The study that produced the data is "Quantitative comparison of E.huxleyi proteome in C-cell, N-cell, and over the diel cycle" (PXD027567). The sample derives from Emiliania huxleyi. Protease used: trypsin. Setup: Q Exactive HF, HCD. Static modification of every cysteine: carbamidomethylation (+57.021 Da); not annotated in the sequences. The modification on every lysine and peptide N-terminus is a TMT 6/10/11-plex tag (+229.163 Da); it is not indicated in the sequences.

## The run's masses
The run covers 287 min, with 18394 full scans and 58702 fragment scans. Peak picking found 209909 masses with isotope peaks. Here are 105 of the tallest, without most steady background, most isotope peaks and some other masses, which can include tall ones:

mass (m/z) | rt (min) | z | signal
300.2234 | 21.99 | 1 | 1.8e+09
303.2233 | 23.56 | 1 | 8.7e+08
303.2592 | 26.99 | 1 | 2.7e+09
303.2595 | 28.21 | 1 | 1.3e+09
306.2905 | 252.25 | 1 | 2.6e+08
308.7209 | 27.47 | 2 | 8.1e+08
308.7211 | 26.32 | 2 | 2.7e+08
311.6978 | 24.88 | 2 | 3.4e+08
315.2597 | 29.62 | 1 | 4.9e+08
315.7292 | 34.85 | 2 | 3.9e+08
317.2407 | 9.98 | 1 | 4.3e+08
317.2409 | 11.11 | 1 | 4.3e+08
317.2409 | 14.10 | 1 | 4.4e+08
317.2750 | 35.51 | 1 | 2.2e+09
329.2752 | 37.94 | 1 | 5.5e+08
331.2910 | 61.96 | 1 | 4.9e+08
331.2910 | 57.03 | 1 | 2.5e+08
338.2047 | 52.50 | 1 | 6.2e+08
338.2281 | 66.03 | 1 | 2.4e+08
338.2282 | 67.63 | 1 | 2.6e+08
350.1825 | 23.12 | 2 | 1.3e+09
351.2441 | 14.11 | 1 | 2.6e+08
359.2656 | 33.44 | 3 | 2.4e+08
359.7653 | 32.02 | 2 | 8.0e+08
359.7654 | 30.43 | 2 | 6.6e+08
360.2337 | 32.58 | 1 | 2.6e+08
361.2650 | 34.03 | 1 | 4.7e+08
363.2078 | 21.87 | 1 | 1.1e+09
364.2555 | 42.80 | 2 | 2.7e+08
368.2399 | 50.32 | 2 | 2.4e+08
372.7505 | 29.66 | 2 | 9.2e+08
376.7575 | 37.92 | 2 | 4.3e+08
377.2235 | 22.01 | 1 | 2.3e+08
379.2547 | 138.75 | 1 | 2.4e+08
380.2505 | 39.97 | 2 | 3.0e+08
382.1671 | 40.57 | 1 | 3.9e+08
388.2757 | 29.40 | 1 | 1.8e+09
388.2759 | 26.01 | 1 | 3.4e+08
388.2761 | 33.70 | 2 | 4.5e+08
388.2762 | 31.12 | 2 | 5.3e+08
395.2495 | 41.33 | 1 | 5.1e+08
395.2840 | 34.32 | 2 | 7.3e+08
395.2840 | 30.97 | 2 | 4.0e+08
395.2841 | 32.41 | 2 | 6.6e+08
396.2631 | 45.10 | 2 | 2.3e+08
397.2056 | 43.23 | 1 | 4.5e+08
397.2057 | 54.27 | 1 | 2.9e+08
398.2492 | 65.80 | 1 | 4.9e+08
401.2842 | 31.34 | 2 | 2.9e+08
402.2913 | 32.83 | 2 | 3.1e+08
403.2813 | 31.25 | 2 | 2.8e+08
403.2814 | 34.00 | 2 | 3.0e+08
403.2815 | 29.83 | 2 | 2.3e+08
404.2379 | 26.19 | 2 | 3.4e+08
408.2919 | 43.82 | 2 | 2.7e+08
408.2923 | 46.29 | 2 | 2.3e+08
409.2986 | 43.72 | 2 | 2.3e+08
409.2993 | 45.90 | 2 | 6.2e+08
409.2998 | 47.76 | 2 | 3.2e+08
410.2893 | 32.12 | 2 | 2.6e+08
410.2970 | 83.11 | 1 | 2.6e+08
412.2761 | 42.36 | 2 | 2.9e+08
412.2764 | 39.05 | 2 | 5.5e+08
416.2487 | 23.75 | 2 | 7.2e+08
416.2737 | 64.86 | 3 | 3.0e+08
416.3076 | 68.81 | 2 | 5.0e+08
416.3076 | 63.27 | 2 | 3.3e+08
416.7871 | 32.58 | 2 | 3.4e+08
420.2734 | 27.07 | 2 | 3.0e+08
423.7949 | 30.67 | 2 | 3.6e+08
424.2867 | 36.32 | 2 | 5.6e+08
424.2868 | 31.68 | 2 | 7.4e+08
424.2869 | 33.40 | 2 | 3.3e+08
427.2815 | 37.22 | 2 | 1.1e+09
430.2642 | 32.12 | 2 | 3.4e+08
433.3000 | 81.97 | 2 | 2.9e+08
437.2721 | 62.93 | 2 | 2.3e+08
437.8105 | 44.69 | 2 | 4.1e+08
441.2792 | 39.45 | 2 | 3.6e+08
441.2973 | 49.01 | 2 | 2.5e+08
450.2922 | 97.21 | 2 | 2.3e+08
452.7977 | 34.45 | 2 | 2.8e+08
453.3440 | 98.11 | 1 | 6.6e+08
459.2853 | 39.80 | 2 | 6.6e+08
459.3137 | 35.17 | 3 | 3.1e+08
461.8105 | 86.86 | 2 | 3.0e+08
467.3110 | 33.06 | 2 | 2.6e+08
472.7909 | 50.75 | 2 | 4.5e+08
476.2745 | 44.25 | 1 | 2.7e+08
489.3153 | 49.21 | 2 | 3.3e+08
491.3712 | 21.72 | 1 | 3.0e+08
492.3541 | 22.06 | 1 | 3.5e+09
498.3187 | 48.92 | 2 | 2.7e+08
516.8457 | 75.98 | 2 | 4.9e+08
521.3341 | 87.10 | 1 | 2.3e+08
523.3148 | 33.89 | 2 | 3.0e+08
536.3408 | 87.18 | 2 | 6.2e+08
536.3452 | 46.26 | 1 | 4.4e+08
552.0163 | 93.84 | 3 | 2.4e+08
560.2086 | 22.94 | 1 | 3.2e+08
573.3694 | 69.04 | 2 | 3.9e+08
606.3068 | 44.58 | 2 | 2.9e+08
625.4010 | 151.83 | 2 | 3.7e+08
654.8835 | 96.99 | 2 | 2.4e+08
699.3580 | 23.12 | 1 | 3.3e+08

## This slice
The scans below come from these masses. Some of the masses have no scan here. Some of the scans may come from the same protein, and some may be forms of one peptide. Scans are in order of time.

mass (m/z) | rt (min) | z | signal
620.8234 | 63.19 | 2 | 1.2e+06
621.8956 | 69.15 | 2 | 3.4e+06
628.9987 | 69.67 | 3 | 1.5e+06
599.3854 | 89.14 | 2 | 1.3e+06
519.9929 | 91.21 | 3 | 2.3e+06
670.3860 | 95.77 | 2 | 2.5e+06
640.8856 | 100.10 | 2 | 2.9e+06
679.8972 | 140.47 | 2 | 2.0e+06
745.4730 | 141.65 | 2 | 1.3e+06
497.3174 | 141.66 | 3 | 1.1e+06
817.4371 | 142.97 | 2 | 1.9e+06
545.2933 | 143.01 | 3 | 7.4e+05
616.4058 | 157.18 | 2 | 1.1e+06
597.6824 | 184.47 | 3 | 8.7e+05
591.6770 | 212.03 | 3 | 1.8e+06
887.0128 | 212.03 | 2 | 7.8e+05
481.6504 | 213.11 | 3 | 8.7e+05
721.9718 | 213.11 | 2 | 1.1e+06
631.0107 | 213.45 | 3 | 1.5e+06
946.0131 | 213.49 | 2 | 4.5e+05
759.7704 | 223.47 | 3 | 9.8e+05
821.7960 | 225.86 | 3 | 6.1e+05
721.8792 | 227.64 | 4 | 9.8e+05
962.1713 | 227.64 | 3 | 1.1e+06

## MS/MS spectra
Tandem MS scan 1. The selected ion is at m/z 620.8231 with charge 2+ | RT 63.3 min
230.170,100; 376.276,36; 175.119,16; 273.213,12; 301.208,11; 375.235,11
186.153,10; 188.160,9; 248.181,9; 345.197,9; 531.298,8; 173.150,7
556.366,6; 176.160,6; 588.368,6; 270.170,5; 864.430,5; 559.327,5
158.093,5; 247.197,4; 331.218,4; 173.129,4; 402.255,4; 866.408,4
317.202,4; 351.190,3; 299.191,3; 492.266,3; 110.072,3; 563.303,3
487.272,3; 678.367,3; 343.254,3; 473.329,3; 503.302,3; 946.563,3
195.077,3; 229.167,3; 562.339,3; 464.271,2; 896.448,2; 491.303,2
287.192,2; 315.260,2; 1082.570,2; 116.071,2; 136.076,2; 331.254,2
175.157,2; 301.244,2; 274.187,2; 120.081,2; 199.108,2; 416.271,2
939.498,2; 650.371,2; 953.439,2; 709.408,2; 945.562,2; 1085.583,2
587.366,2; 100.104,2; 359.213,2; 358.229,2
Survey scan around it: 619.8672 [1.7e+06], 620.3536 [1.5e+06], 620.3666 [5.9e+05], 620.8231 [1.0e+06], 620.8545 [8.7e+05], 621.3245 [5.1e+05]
Possible peptides:
* DFATSDSIR, probability 65%
Peak identities:
120.08	immonium F
158.09	y1-NH3
175.12	y1
230.17	cleaved tag
317.20	a1
345.20	b1
375.24	y3
464.27	a2
492.27	b2
563.30	b3
866.41	b6
896.45	y8
953.44	b7

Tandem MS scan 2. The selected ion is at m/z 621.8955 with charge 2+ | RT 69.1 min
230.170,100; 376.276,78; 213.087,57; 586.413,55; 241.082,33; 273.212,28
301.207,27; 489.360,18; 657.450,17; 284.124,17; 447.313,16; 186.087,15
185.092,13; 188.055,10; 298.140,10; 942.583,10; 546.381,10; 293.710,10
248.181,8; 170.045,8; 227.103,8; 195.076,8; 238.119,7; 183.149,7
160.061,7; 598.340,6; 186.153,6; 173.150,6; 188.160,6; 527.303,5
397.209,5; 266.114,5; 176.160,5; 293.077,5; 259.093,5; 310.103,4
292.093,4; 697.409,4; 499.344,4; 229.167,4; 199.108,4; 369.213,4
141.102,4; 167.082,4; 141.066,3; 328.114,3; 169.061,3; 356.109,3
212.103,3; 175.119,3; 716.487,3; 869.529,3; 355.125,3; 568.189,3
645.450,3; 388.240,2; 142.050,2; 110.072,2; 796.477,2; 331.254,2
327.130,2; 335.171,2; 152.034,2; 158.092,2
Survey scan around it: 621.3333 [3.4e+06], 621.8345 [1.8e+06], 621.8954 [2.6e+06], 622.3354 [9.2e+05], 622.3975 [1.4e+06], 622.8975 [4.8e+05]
Possible peptides:
* APEAVVAK, probability 99%
Peak identities:
230.17	cleaved tag
273.21	a1
298.14	int. PEA
301.21	b1
376.28	y1
397.21	int. PEAV
447.31	y2
527.30	b3
546.38	y3
598.34	b4
645.45	y4
697.41	b5
716.49	y5
796.48	b6
942.58	y7

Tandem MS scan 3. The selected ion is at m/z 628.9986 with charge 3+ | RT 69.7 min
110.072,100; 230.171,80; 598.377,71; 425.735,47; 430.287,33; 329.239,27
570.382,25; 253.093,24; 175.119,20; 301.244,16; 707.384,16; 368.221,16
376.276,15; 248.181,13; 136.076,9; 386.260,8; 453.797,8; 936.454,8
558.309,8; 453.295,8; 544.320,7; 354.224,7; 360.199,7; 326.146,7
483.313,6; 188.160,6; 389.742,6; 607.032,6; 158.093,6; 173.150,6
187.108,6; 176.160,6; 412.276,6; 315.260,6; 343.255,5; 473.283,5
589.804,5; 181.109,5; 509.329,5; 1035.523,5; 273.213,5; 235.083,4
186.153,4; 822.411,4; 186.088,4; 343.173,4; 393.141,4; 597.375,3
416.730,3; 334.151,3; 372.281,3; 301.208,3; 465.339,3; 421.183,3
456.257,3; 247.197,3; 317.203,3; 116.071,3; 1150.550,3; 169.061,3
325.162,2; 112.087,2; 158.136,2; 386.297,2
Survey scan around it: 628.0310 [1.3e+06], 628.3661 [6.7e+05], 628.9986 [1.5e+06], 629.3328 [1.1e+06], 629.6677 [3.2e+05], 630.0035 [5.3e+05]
Possible peptides:
* VTPAHDVNDYAIGQR, probability 99%
Peak identities:
110.07	immonium H
112.09	immonium R-NH3
136.08	immonium Y
158.09	y1-NH3
175.12	y1
186.09	int. GQ
230.17	cleaved tag
253.09	int. HD
301.24	a1
329.24	b1
343.17	y3-NH3
360.20	y3
368.22	b5^2+
393.14	int. NDY
412.28	b2-H2O
416.73	b6-H2O^2+
421.18	int. PAHD
425.74	b6^2+
430.29	b2
456.26	y4-NH3
473.28	y4
509.33	b3-H2O
544.32	y5
570.38	a4
589.80	b9^2+
598.38	b4
707.38	y6
822.41	y7
936.45	y8
1035.52	y9
1150.55	y10

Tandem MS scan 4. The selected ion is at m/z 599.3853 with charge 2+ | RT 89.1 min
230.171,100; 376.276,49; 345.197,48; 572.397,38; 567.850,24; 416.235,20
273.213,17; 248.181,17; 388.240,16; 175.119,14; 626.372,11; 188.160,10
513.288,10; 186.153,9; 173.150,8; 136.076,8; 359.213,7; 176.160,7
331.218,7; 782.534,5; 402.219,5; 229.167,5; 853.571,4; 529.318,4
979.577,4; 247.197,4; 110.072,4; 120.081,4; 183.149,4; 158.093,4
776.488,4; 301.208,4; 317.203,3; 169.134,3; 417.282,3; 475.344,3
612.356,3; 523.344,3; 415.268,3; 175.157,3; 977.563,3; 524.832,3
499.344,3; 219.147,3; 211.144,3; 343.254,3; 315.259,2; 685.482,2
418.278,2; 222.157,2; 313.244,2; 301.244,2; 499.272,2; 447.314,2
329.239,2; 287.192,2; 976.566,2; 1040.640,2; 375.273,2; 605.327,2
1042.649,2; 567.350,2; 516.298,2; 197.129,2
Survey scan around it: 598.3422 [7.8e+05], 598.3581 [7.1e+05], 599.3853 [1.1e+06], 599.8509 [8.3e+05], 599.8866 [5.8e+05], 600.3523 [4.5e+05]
Possible peptides:
* DAPLPVK, probability 99%
Peak identities:
230.17	cleaved tag
317.20	a1
345.20	b1
376.28	y1
388.24	a2
416.24	b2
475.34	y2
513.29	b3
572.40	y3
626.37	b4
685.48	y4
782.53	y5
853.57	y6

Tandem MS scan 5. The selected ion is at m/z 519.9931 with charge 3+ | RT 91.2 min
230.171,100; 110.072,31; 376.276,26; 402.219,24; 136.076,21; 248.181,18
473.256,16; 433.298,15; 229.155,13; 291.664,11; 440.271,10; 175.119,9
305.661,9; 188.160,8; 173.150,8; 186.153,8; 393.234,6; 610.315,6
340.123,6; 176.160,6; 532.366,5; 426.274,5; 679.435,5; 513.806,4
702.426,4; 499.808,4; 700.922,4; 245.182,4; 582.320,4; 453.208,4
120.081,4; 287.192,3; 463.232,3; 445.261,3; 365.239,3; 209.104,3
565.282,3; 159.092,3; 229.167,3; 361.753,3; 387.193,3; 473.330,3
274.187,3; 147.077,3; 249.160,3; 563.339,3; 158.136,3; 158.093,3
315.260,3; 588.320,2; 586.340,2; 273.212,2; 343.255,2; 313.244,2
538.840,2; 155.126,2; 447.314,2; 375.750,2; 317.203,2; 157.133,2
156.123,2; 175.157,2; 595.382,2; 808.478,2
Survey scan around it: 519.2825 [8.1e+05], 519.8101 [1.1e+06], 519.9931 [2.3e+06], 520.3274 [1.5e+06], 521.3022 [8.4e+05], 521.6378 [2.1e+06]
Possible peptides:
* YKEFVGK, probability 99%
Peak identities:
120.08	immonium F
136.08	immonium Y
230.17	cleaved tag
365.24	a1
375.75	b2^2+
376.28	y1
393.23	b1
433.30	y2
440.27	b3^2+
513.81	b4^2+
532.37	y3
563.34	b5^2+
679.44	y4
808.48	y5

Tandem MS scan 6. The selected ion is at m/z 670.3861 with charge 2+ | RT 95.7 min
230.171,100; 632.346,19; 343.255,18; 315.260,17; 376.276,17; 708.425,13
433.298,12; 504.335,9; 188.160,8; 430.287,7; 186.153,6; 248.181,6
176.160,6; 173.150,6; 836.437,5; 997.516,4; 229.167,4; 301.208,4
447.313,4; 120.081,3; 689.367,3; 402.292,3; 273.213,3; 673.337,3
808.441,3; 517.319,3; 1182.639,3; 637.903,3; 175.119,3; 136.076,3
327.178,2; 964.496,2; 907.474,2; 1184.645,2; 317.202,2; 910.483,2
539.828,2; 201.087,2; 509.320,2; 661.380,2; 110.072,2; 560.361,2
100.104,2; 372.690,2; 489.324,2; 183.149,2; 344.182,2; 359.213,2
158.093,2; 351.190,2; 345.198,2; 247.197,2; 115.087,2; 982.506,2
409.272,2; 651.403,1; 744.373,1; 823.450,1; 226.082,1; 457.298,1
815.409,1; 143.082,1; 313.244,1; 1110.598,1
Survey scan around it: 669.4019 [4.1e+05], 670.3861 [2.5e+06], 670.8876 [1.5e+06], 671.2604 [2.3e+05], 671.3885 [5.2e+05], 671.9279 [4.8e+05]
Possible peptides:
* LSSDGFAGK, probability 99%
Peak identities:
120.08	immonium F
230.17	cleaved tag
315.26	a1
343.26	b1
376.28	y1
402.29	a2
430.29	b2
433.30	y2
489.32	a3
504.34	y3
517.32	b3
632.35	b4
651.40	y4
661.38	p-H2O^2+
689.37	b5
708.43	y5
808.44	a6
823.45	y6
836.44	b6
907.47	b7
910.48	y7
964.50	b8
997.52	y8

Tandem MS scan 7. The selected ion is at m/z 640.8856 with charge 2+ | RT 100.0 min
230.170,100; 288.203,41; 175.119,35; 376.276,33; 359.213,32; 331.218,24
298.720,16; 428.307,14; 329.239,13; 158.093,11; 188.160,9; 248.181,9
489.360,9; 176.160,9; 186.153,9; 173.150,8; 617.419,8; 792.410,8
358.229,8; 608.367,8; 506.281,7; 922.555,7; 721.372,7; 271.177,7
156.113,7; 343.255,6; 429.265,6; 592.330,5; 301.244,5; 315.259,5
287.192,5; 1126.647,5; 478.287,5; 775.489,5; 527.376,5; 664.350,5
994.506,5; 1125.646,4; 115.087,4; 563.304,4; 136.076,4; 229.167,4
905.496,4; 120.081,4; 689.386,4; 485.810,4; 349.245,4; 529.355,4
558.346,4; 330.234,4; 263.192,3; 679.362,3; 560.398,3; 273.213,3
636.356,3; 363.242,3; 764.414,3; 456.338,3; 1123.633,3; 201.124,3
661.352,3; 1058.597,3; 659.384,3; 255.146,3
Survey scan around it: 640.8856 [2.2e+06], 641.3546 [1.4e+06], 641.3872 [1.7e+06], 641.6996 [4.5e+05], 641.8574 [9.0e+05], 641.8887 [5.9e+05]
Possible peptides:
* EFGTGALK, probability 99%
Peak identities:
120.08	immonium F
230.17	cleaved tag
331.22	a1
359.21	b1
376.28	y1
478.29	a2
489.36	y2
506.28	b2
560.40	y3
563.30	b3
617.42	y4
636.36	a4
664.35	b4
721.37	b5
764.41	a6
775.49	y6
792.41	b6
905.50	b7
922.56	y7

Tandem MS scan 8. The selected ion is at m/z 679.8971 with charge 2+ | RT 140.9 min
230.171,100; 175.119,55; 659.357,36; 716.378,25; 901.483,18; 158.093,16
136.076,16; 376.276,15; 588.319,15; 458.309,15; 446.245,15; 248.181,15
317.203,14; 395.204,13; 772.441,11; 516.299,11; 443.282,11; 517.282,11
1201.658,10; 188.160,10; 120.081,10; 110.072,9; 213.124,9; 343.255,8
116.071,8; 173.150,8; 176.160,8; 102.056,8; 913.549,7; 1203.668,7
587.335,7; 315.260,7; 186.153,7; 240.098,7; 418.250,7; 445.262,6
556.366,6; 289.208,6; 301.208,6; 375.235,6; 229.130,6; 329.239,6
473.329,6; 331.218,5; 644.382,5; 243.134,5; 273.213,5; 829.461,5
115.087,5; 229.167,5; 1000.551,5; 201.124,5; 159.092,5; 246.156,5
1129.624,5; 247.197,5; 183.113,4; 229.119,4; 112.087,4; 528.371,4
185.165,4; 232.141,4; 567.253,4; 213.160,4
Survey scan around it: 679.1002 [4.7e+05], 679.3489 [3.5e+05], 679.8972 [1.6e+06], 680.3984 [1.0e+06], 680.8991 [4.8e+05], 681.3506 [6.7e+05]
Possible peptides:
* SEAAALEVLAR, probability 99%
Peak identities:
102.06	immonium E
112.09	immonium R-NH3
158.09	y1-NH3
175.12	y1
229.13	y2-NH3
230.17	cleaved tag
246.16	y2
289.21	a1
317.20	b1
418.25	a2
446.25	b2
458.31	y4
517.28	b3
588.32	b4
659.36	b5
772.44	b6
901.48	b7
913.55	y9
1000.55	b8

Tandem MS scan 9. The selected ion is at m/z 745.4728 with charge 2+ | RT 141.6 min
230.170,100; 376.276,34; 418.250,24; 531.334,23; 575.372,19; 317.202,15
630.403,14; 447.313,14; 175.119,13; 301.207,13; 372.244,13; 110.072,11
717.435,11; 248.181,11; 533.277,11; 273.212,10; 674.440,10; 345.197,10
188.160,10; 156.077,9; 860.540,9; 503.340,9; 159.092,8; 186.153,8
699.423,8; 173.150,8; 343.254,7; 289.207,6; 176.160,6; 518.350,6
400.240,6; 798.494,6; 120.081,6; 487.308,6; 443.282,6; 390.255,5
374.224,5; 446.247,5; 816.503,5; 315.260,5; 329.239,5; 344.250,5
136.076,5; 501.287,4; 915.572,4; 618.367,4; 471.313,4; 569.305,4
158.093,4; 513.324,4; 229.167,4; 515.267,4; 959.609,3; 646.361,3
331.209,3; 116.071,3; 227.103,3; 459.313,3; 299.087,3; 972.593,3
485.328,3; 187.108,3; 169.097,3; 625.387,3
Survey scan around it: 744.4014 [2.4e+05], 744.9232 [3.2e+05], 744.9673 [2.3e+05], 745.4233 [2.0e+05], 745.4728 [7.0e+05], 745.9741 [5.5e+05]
Possible peptides:
* STLVSVVGAAK, probability 99%
Peak identities:
169.10	int. VS-H2O
187.11	int. VS
230.17	cleaved tag
289.21	a1
317.20	b1
376.28	y1
390.26	a2
400.24	b2-H2O
418.25	b2
447.31	y2
503.34	a3
513.32	b3-H2O
518.35	y3
531.33	b3
575.37	y4
630.40	b4
674.44	y5
699.42	b5-H2O
717.44	b5
798.49	b6-H2O
816.50	b6
860.54	y7
915.57	b7
959.61	y8
972.59	b8

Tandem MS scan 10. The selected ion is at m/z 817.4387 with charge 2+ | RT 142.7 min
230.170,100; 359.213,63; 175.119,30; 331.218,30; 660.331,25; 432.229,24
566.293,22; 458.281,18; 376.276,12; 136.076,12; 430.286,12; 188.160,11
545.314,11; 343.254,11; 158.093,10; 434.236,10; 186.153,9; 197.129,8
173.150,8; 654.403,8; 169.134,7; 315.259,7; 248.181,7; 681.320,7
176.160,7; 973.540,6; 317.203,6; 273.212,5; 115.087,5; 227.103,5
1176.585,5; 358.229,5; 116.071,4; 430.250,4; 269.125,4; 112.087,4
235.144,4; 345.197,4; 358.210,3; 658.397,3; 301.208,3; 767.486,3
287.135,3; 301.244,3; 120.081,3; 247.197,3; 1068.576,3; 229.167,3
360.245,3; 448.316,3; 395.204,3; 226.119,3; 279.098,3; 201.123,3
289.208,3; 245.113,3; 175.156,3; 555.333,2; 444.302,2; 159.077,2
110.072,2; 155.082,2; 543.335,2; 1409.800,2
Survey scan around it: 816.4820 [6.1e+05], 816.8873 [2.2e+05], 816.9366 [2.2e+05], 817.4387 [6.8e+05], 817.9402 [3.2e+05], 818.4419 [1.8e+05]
Possible peptides:
* EVPVIADDYVER, probability 99%
Peak identities:
112.09	immonium R-NH3
136.08	immonium Y
158.09	y1-NH3
175.12	y1
230.17	cleaved tag
287.14	y2-NH3
331.22	a1
359.21	b1
430.29	a2
458.28	b2
555.33	b3
566.29	y4
654.40	b4
681.32	y5
767.49	b5
1068.58	b8
1176.59	y10

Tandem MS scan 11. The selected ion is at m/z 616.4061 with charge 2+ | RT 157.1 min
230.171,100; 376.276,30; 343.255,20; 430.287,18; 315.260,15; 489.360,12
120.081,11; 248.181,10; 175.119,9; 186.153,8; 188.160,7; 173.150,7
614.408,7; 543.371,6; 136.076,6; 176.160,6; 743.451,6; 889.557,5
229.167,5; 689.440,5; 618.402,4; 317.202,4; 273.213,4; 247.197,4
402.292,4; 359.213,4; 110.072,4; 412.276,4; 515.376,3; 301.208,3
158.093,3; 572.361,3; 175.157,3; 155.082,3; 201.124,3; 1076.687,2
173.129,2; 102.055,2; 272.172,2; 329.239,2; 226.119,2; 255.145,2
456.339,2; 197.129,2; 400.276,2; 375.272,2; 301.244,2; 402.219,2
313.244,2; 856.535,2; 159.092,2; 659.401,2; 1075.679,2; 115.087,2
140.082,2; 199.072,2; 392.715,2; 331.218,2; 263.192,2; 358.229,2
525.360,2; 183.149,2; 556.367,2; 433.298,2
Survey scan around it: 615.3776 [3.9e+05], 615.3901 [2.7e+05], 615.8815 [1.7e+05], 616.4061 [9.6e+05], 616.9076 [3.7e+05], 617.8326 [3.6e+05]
Possible peptides:
* ISLAELK, probability 50%
* LSIAELK, probability 50%
Leucine and isoleucine cannot be told apart here.
Peak identities for the leading candidate:
102.06	immonium E
230.17	cleaved tag
315.26	a1
343.26	b1
376.28	y1
402.29	a2
412.28	b2-H2O
430.29	b2
489.36	y2
515.38	a3
525.36	b3-H2O
543.37	b3
614.41	b4
618.40	y3
689.44	y4
743.45	b5
856.54	b6
889.56	y6

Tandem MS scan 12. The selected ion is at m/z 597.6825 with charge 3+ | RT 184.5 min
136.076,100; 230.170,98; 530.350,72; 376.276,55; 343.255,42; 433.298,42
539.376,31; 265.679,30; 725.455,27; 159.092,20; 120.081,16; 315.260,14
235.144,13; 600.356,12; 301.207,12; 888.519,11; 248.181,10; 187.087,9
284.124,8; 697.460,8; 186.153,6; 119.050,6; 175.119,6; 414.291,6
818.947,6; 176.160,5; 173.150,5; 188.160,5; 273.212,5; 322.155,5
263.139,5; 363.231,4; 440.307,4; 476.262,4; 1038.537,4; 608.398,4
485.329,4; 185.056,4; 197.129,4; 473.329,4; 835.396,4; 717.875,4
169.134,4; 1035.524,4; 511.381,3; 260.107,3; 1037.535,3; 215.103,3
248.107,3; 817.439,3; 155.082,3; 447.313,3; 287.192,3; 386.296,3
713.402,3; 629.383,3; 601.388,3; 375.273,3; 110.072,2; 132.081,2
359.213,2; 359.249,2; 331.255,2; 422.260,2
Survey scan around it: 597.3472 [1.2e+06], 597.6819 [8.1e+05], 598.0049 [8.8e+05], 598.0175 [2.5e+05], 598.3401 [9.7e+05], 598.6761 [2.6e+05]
Possible peptides:
* IPVWYVDSAPGK as its M+1 isotope, probability 99%
Peak identities:
136.08	immonium Y
155.08	int. PG
159.09	immonium W
169.13	int. PV-CO
197.13	int. PV
215.10	int. VD
230.17	cleaved tag
235.14	int. YV-CO
263.14	int. YV
265.68	y3^2+
315.26	a1
343.26	b1
359.25	y1-NH3
376.28	y1
433.30	y2
440.31	b2
511.38	a3
530.35	y3
539.38	b3
601.39	y4
697.46	a4
725.46	b4
888.52	b5

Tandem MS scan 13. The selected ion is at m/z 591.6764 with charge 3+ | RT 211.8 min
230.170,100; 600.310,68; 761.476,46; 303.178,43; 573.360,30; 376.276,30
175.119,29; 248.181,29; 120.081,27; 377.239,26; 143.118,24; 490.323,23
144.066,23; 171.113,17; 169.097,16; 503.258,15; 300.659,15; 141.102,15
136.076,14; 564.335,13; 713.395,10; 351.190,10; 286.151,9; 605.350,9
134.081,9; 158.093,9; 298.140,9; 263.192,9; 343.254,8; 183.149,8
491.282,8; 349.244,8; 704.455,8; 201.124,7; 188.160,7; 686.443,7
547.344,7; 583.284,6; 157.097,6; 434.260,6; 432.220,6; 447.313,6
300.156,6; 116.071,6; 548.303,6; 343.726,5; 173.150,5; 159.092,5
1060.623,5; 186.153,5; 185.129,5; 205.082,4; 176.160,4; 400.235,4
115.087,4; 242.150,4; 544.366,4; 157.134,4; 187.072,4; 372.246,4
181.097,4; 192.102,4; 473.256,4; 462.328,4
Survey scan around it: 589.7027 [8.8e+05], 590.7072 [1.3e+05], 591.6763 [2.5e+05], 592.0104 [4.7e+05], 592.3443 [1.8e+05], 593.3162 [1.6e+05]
Possible peptides:
* FLTIGLADLPAEQR, probability 99%
Peak identities:
120.08	immonium F
141.10	int. PA-CO
143.12	int. IG-CO
157.13	int. LA-CO
158.09	y1-NH3
169.10	int. PA
171.11	int. IG
175.12	y1
185.13	int. LA
187.07	int. AD
230.17	cleaved tag
242.15	int. GLA
286.15	y2-NH3
298.14	int. PAE
300.16	int. LAD
300.66	y5^2+
303.18	y2
349.24	a1
377.24	b1
432.22	y3
462.33	a2
490.32	b2
503.26	y4
573.36	b3-H2O
583.28	y5-NH3
600.31	y5
686.44	b4-H2O
704.46	b4
713.40	y6
761.48	b5
1060.62	b8

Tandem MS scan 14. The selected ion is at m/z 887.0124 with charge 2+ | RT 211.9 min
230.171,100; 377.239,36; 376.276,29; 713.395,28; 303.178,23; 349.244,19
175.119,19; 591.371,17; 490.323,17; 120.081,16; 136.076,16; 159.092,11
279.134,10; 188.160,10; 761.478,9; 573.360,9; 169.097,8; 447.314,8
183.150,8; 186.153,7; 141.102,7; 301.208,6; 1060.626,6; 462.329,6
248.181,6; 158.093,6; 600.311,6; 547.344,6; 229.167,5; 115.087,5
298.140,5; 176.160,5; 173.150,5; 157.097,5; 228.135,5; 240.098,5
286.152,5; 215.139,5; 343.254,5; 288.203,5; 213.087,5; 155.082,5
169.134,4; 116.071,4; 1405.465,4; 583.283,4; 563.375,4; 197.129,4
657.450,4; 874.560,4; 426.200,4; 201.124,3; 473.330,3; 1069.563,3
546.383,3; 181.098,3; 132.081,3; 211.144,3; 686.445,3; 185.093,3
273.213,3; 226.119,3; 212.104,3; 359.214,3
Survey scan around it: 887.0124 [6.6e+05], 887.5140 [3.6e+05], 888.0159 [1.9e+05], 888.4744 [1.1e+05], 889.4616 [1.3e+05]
The same neutral mass as scan 13, at another charge and at about the same time. The peaks in common include scan 13's b1, b2, b5, b8, y1, y2, y5 and y6.
Possible peptides:
* FLTIGLADLPAEQR, probability 99%
Peak identities:
120.08	immonium F
141.10	int. PA-CO
158.09	y1-NH3
169.10	int. PA
175.12	y1
183.15	int. LP-CO
197.13	int. LT-H2O
211.14	int. LP
215.14	int. LT
230.17	cleaved tag
286.15	y2-NH3
298.14	int. PAE
303.18	y2
349.24	a1
377.24	b1
426.20	int. PAEQ
462.33	a2
490.32	b2
563.38	a3
573.36	b3-H2O
583.28	y5-NH3
591.37	b3
600.31	y5
686.45	b4-H2O
713.40	y6
761.48	b5
874.56	b6
1060.63	b8
1069.56	y10

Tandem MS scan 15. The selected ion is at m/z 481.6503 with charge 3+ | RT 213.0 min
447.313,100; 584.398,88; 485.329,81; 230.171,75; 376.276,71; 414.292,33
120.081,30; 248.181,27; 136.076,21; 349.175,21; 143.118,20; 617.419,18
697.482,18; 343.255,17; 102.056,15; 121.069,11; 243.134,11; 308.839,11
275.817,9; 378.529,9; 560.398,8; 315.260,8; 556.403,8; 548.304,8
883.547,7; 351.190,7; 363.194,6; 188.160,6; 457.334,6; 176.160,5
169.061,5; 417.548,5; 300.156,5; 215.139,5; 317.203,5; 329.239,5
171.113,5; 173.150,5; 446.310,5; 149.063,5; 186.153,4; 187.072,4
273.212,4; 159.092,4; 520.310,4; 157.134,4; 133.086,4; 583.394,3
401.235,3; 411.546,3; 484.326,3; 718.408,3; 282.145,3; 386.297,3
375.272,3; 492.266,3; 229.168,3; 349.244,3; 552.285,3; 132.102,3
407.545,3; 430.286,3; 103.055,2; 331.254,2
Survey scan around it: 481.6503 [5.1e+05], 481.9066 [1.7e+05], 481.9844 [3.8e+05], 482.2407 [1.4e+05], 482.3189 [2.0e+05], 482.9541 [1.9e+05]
Possible peptides:
* LAAVLEGLAK, probability 99%
Peak identities:
102.06	immonium E
143.12	int. AV-CO
169.06	int. EG-H2O
171.11	int. AV
187.07	int. EG
215.14	int. LE-CO
230.17	cleaved tag
243.13	int. LE
282.15	int. LEG-H2O
300.16	int. LEG
315.26	a1
343.26	b1
376.28	y1
386.30	a2
414.29	b2
430.29	y2-NH3
447.31	y2
457.33	a3
485.33	b3
556.40	a4
560.40	y3
584.40	b4
617.42	y4
697.48	b5
883.55	b7

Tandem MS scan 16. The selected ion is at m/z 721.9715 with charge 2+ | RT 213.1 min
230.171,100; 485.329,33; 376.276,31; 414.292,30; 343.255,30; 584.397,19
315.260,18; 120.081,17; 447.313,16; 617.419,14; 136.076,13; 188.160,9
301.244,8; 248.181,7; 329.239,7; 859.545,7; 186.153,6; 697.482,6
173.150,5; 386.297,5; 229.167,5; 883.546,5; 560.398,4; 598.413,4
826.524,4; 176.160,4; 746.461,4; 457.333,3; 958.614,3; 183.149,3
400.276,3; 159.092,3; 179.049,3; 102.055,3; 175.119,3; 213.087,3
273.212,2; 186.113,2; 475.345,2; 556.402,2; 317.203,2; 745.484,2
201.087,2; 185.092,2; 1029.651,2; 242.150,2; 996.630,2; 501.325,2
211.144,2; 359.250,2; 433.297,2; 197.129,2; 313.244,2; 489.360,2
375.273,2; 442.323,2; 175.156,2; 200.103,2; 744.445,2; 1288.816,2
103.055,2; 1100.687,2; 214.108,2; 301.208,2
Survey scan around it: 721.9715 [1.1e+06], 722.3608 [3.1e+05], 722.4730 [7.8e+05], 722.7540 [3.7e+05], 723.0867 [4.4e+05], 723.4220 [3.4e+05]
The same neutral mass as scan 15, in a different charge state and at about the same time. The peaks in common include that scan's b3, b4, b5, b7, y1, y2, y3 and y4.
Possible peptides:
* LAAVLEGLAK, probability 99%
Peak identities:
102.06	immonium E
230.17	cleaved tag
242.15	int. AAV
315.26	a1
343.26	b1
359.25	y1-NH3
376.28	y1
386.30	a2
414.29	b2
447.31	y2
457.33	a3
485.33	b3
556.40	a4
560.40	y3
584.40	b4
617.42	y4
697.48	b5
746.46	y5
826.52	b6
859.55	y6
883.55	b7
958.61	y7
996.63	b8
1029.65	y8
1100.69	y9

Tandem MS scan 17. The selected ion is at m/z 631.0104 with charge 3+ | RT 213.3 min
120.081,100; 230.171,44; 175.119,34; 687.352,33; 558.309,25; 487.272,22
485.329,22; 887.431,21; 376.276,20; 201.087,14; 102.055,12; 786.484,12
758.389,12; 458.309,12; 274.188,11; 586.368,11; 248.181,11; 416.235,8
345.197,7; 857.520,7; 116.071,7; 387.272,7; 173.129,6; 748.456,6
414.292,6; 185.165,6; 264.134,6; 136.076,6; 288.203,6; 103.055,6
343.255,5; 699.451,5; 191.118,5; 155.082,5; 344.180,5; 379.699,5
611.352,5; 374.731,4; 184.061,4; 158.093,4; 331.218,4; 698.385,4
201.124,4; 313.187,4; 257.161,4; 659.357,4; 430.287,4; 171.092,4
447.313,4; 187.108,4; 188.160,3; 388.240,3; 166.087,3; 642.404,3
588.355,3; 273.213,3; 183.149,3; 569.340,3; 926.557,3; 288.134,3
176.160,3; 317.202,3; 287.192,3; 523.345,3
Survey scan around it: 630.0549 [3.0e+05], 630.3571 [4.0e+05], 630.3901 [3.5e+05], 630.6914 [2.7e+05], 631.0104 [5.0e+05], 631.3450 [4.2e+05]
Possible peptides:
* DAAAEAEFASLQALVR, probability 99%
Peak identities:
102.06	immonium E
120.08	immonium F
158.09	y1-NH3
173.13	int. SL-CO
175.12	y1
201.09	int. AE
201.12	int. SL
230.17	cleaved tag
257.16	y2-NH3
274.19	y2
313.19	int. LQA
317.20	a1
345.20	b1
387.27	y3
388.24	a2
416.24	b2
458.31	y4
487.27	b3
558.31	b4
569.34	y5-NH3
586.37	y5
659.36	a5
687.35	b5
699.45	y6
758.39	b6
786.48	y7
857.52	y8
887.43	b7

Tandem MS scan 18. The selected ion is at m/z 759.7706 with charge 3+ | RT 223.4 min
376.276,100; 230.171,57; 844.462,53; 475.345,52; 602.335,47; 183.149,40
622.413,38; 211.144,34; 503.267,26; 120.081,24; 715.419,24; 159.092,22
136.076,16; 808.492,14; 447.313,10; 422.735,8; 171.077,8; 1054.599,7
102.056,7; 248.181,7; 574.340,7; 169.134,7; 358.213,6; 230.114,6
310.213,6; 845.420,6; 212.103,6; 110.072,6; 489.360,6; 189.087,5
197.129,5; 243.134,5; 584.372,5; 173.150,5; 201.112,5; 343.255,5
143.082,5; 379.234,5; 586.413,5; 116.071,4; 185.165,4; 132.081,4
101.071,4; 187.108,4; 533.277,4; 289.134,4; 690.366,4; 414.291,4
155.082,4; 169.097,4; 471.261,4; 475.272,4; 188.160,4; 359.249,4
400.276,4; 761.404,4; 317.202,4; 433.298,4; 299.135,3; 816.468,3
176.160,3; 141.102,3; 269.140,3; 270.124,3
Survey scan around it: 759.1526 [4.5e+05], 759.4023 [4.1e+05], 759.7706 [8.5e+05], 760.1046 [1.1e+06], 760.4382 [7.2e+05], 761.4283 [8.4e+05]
Possible peptides:
* SGEVIEPLVSTQWFVK, probability 99%
Peak identities:
101.07	immonium Q
102.06	immonium E
120.08	immonium F
159.09	immonium W
169.10	int. VS-H2O
171.08	int. ST-H2O
183.15	int. PL-CO
187.11	int. VS
189.09	int. ST
211.14	int. PL
212.10	int. TQ-H2O
230.11	int. TQ
230.17	cleaved tag
243.13	int. IE
310.21	int. PLV
317.20	b1
359.25	y1-NH3
376.28	y1
475.27	a3
475.35	y2
503.27	b3
574.34	a4
602.34	b4
622.41	y3
715.42	b5
808.49	y4
816.47	a6
844.46	b6
1054.60	b8

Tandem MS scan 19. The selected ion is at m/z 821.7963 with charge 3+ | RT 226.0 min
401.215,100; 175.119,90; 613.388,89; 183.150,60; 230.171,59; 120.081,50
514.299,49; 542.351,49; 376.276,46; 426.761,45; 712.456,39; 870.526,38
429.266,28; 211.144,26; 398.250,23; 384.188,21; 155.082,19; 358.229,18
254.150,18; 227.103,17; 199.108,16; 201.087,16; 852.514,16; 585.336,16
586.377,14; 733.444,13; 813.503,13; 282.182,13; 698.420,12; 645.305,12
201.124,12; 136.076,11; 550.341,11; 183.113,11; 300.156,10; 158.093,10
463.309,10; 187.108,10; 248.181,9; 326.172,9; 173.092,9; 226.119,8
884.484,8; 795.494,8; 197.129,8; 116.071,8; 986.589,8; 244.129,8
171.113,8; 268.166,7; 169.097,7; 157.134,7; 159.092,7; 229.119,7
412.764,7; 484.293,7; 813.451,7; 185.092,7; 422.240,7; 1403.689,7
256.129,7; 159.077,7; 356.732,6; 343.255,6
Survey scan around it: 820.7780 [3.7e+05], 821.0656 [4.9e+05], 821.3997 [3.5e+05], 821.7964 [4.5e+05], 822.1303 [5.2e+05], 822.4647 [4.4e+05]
Possible peptides:
* QALAVTGPLAEADLADLALPER, probability 99%
Peak identities:
155.08	int. GP
158.09	y1-NH3
159.08	int. TG
171.11	int. AV
173.09	int. AE-CO
175.12	y1
183.11	int. VT-H2O
183.15	int. PL-CO
199.11	int. PE-CO
201.09	int. AE
201.12	int. VT
211.14	int. PL
227.10	int. PE
229.12	int. DL
230.17	cleaved tag
256.13	int. TGP
268.17	int. GPL
282.18	int. PLA
300.16	int. ADL
358.23	b1
384.19	y3-NH3
401.22	y3
429.27	b2
514.30	y4
542.35	b3
585.34	y5
613.39	b4
698.42	y6
712.46	b5
795.49	b6-H2O
813.45	y7
813.50	b6
852.51	b7-H2O
870.53	b7
884.48	y8

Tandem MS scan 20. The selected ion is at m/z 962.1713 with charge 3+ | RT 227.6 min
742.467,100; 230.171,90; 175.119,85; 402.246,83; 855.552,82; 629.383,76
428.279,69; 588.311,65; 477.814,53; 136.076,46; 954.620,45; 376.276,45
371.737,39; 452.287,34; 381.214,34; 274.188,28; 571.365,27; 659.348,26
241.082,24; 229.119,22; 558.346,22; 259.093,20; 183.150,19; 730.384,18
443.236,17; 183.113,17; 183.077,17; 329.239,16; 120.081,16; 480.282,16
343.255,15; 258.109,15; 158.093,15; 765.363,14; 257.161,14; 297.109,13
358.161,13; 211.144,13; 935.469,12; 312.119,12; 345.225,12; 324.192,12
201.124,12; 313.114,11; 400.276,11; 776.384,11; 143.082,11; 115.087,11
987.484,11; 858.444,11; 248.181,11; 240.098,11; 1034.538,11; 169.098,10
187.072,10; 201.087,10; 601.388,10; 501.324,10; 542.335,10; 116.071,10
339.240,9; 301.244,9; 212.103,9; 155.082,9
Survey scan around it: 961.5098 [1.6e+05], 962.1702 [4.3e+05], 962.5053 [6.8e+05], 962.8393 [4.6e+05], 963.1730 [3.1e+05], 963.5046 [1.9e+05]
Possible peptides:
* VATGALLVEEAGSDAAAAAEQAAGEGAVR, probability 99%
Peak identities:
115.09	int. AA-CO
143.08	int. AA
158.09	y1-NH3
175.12	y1
183.08	int. EA-H2O
187.07	int. DA
201.09	int. EA
201.12	int. VE-CO
229.12	int. VE
230.17	cleaved tag
240.10	int. EQ-H2O
241.08	int. EE-H2O
257.16	y2-NH3
258.11	int. EQ
259.09	int. EE
274.19	y2
301.24	a1
329.24	b1
345.23	y3
358.16	int. VEE
400.28	b2
402.25	y4
501.32	b3
558.35	b4
588.31	y6
601.39	a5
629.38	b5
659.35	y7
730.38	y8
742.47	b6
855.55	b7
858.44	y9
954.62	b8
987.48	y10

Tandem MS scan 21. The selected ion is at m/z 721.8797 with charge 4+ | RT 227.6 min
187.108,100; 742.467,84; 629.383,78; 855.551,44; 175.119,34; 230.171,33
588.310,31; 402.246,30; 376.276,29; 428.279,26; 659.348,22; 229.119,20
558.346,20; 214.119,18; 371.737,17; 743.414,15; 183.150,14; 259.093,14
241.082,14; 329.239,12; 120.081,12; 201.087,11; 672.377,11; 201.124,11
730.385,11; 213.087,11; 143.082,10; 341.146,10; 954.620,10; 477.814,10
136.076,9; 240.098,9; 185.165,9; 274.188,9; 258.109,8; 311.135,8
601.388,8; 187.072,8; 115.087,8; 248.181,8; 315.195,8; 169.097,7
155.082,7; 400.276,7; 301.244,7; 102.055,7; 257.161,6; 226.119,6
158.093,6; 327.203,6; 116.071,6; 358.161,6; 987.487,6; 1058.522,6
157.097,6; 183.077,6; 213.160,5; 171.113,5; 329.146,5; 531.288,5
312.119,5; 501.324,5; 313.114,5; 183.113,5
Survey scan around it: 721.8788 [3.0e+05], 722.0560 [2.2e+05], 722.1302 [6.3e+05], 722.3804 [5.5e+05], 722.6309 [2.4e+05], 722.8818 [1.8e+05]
The same neutral mass as scan 20, at another charge and at about the same time. Shared peaks include that scan's b8, y1, y2, y4, y6, y7, y8 and y10.
Possible peptides:
* VATGALLVEEAGSDAAAAAEQAAGEGAVR, probability 99%
Peak identities:
102.06	immonium E
115.09	int. AA-CO
143.08	int. AA
158.09	y1-NH3
171.11	int. AV
175.12	y1
183.08	int. EA-H2O
185.17	int. LV-CO
187.07	int. DA
201.09	int. EA
201.12	int. VE-CO
213.16	int. LV
214.12	int. AAA
229.12	int. VE
230.17	cleaved tag
240.10	int. EQ-H2O
241.08	int. EE-H2O
257.16	y2-NH3
258.11	int. EQ
259.09	int. EE
274.19	y2
301.24	a1
311.14	int. AEQ-H2O
329.15	int. AEQ
329.24	b1
358.16	int. VEE
400.28	b2
402.25	y4
501.32	b3
531.29	y5
558.35	b4
588.31	y6
601.39	a5
629.38	b5
659.35	y7
730.39	y8
742.47	b6
855.55	b7
954.62	b8
987.49	y10
1058.52	y11

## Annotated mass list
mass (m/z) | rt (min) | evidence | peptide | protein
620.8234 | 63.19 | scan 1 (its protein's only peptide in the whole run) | DFATSDSIR (uncertain) | Uncharacterized protein (R1C998), if the peptide is right (rests on one peptide)
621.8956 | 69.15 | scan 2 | APEAVVAK | valine--tRNA ligase (R1D0Q9)
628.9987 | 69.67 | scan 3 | VTPAHDVNDYAIGQR | valine--tRNA ligase (R1D0Q9)
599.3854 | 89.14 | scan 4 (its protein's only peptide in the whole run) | DAPLPVK | Uncharacterized protein (R1DMQ4) (rests on one peptide)
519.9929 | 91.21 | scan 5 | YKEFVGK | valine--tRNA ligase (R1D0Q9)
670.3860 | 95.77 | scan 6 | LSSDGFAGK | valine--tRNA ligase (R1D0Q9)
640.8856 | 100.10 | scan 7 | EFGTGALK | valine--tRNA ligase (R1D0Q9)
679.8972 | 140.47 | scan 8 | SEAAALEVLAR | valine--tRNA ligase (R1D0Q9)
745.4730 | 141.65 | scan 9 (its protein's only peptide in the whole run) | STLVSVVGAAK | Carbohydrate kinase PfkB domain-containing protein (A0A7S3SFY6) (rests on one peptide)
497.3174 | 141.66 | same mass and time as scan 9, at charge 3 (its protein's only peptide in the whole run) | STLVSVVGAAK | Carbohydrate kinase PfkB domain-containing protein (A0A7S3SFY6) (rests on one peptide)
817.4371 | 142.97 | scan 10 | EVPVIADDYVER | valine--tRNA ligase (R1D0Q9)
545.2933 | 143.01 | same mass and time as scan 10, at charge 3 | EVPVIADDYVER | valine--tRNA ligase (R1D0Q9)
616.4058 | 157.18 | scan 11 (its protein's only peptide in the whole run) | ISLAELK (I or L uncertain) | Potassium transporter (R1BZN4) (rests on one peptide)
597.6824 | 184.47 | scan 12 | IPVWYVDSAPGK as its M+1 isotope | valine--tRNA ligase (R1D0Q9)
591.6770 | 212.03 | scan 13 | FLTIGLADLPAEQR | valine--tRNA ligase (R1D0Q9)
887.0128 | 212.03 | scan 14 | FLTIGLADLPAEQR | valine--tRNA ligase (R1D0Q9)
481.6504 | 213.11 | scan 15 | LAAVLEGLAK | valine--tRNA ligase (R1D0Q9)
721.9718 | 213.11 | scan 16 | LAAVLEGLAK | valine--tRNA ligase (R1D0Q9)
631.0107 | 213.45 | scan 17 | DAAAEAEFASLQALVR | valine--tRNA ligase (R1D0Q9)
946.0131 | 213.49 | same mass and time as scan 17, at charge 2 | DAAAEAEFASLQALVR | valine--tRNA ligase (R1D0Q9)
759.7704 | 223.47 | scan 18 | SGEVIEPLVSTQWFVK | valine--tRNA ligase (R1D0Q9)
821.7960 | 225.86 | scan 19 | QALAVTGPLAEADLADLALPER | valine--tRNA ligase (R1D0Q9)
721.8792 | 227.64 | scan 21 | VATGALLVEEAGSDAAAAAEQAAGEGAVR | valine--tRNA ligase (R1D0Q9)
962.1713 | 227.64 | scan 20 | VATGALLVEEAGSDAAAAAEQAAGEGAVR | valine--tRNA ligase (R1D0Q9)

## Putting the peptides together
- Scans 2, 3, 5, 6, 7, 8, 10, 12, 13, 14, 15, 16, 17, 18, 19, 20 and 21: 14 peptides of valine--tRNA ligase (EMIHUDRAFT_64203, R1D0Q9). These scans cover residues 229-235, 245-279, 340-355, 405-416, 595-630, 744-759, 792-831, 875-891 and 903-912 of its 913 residues.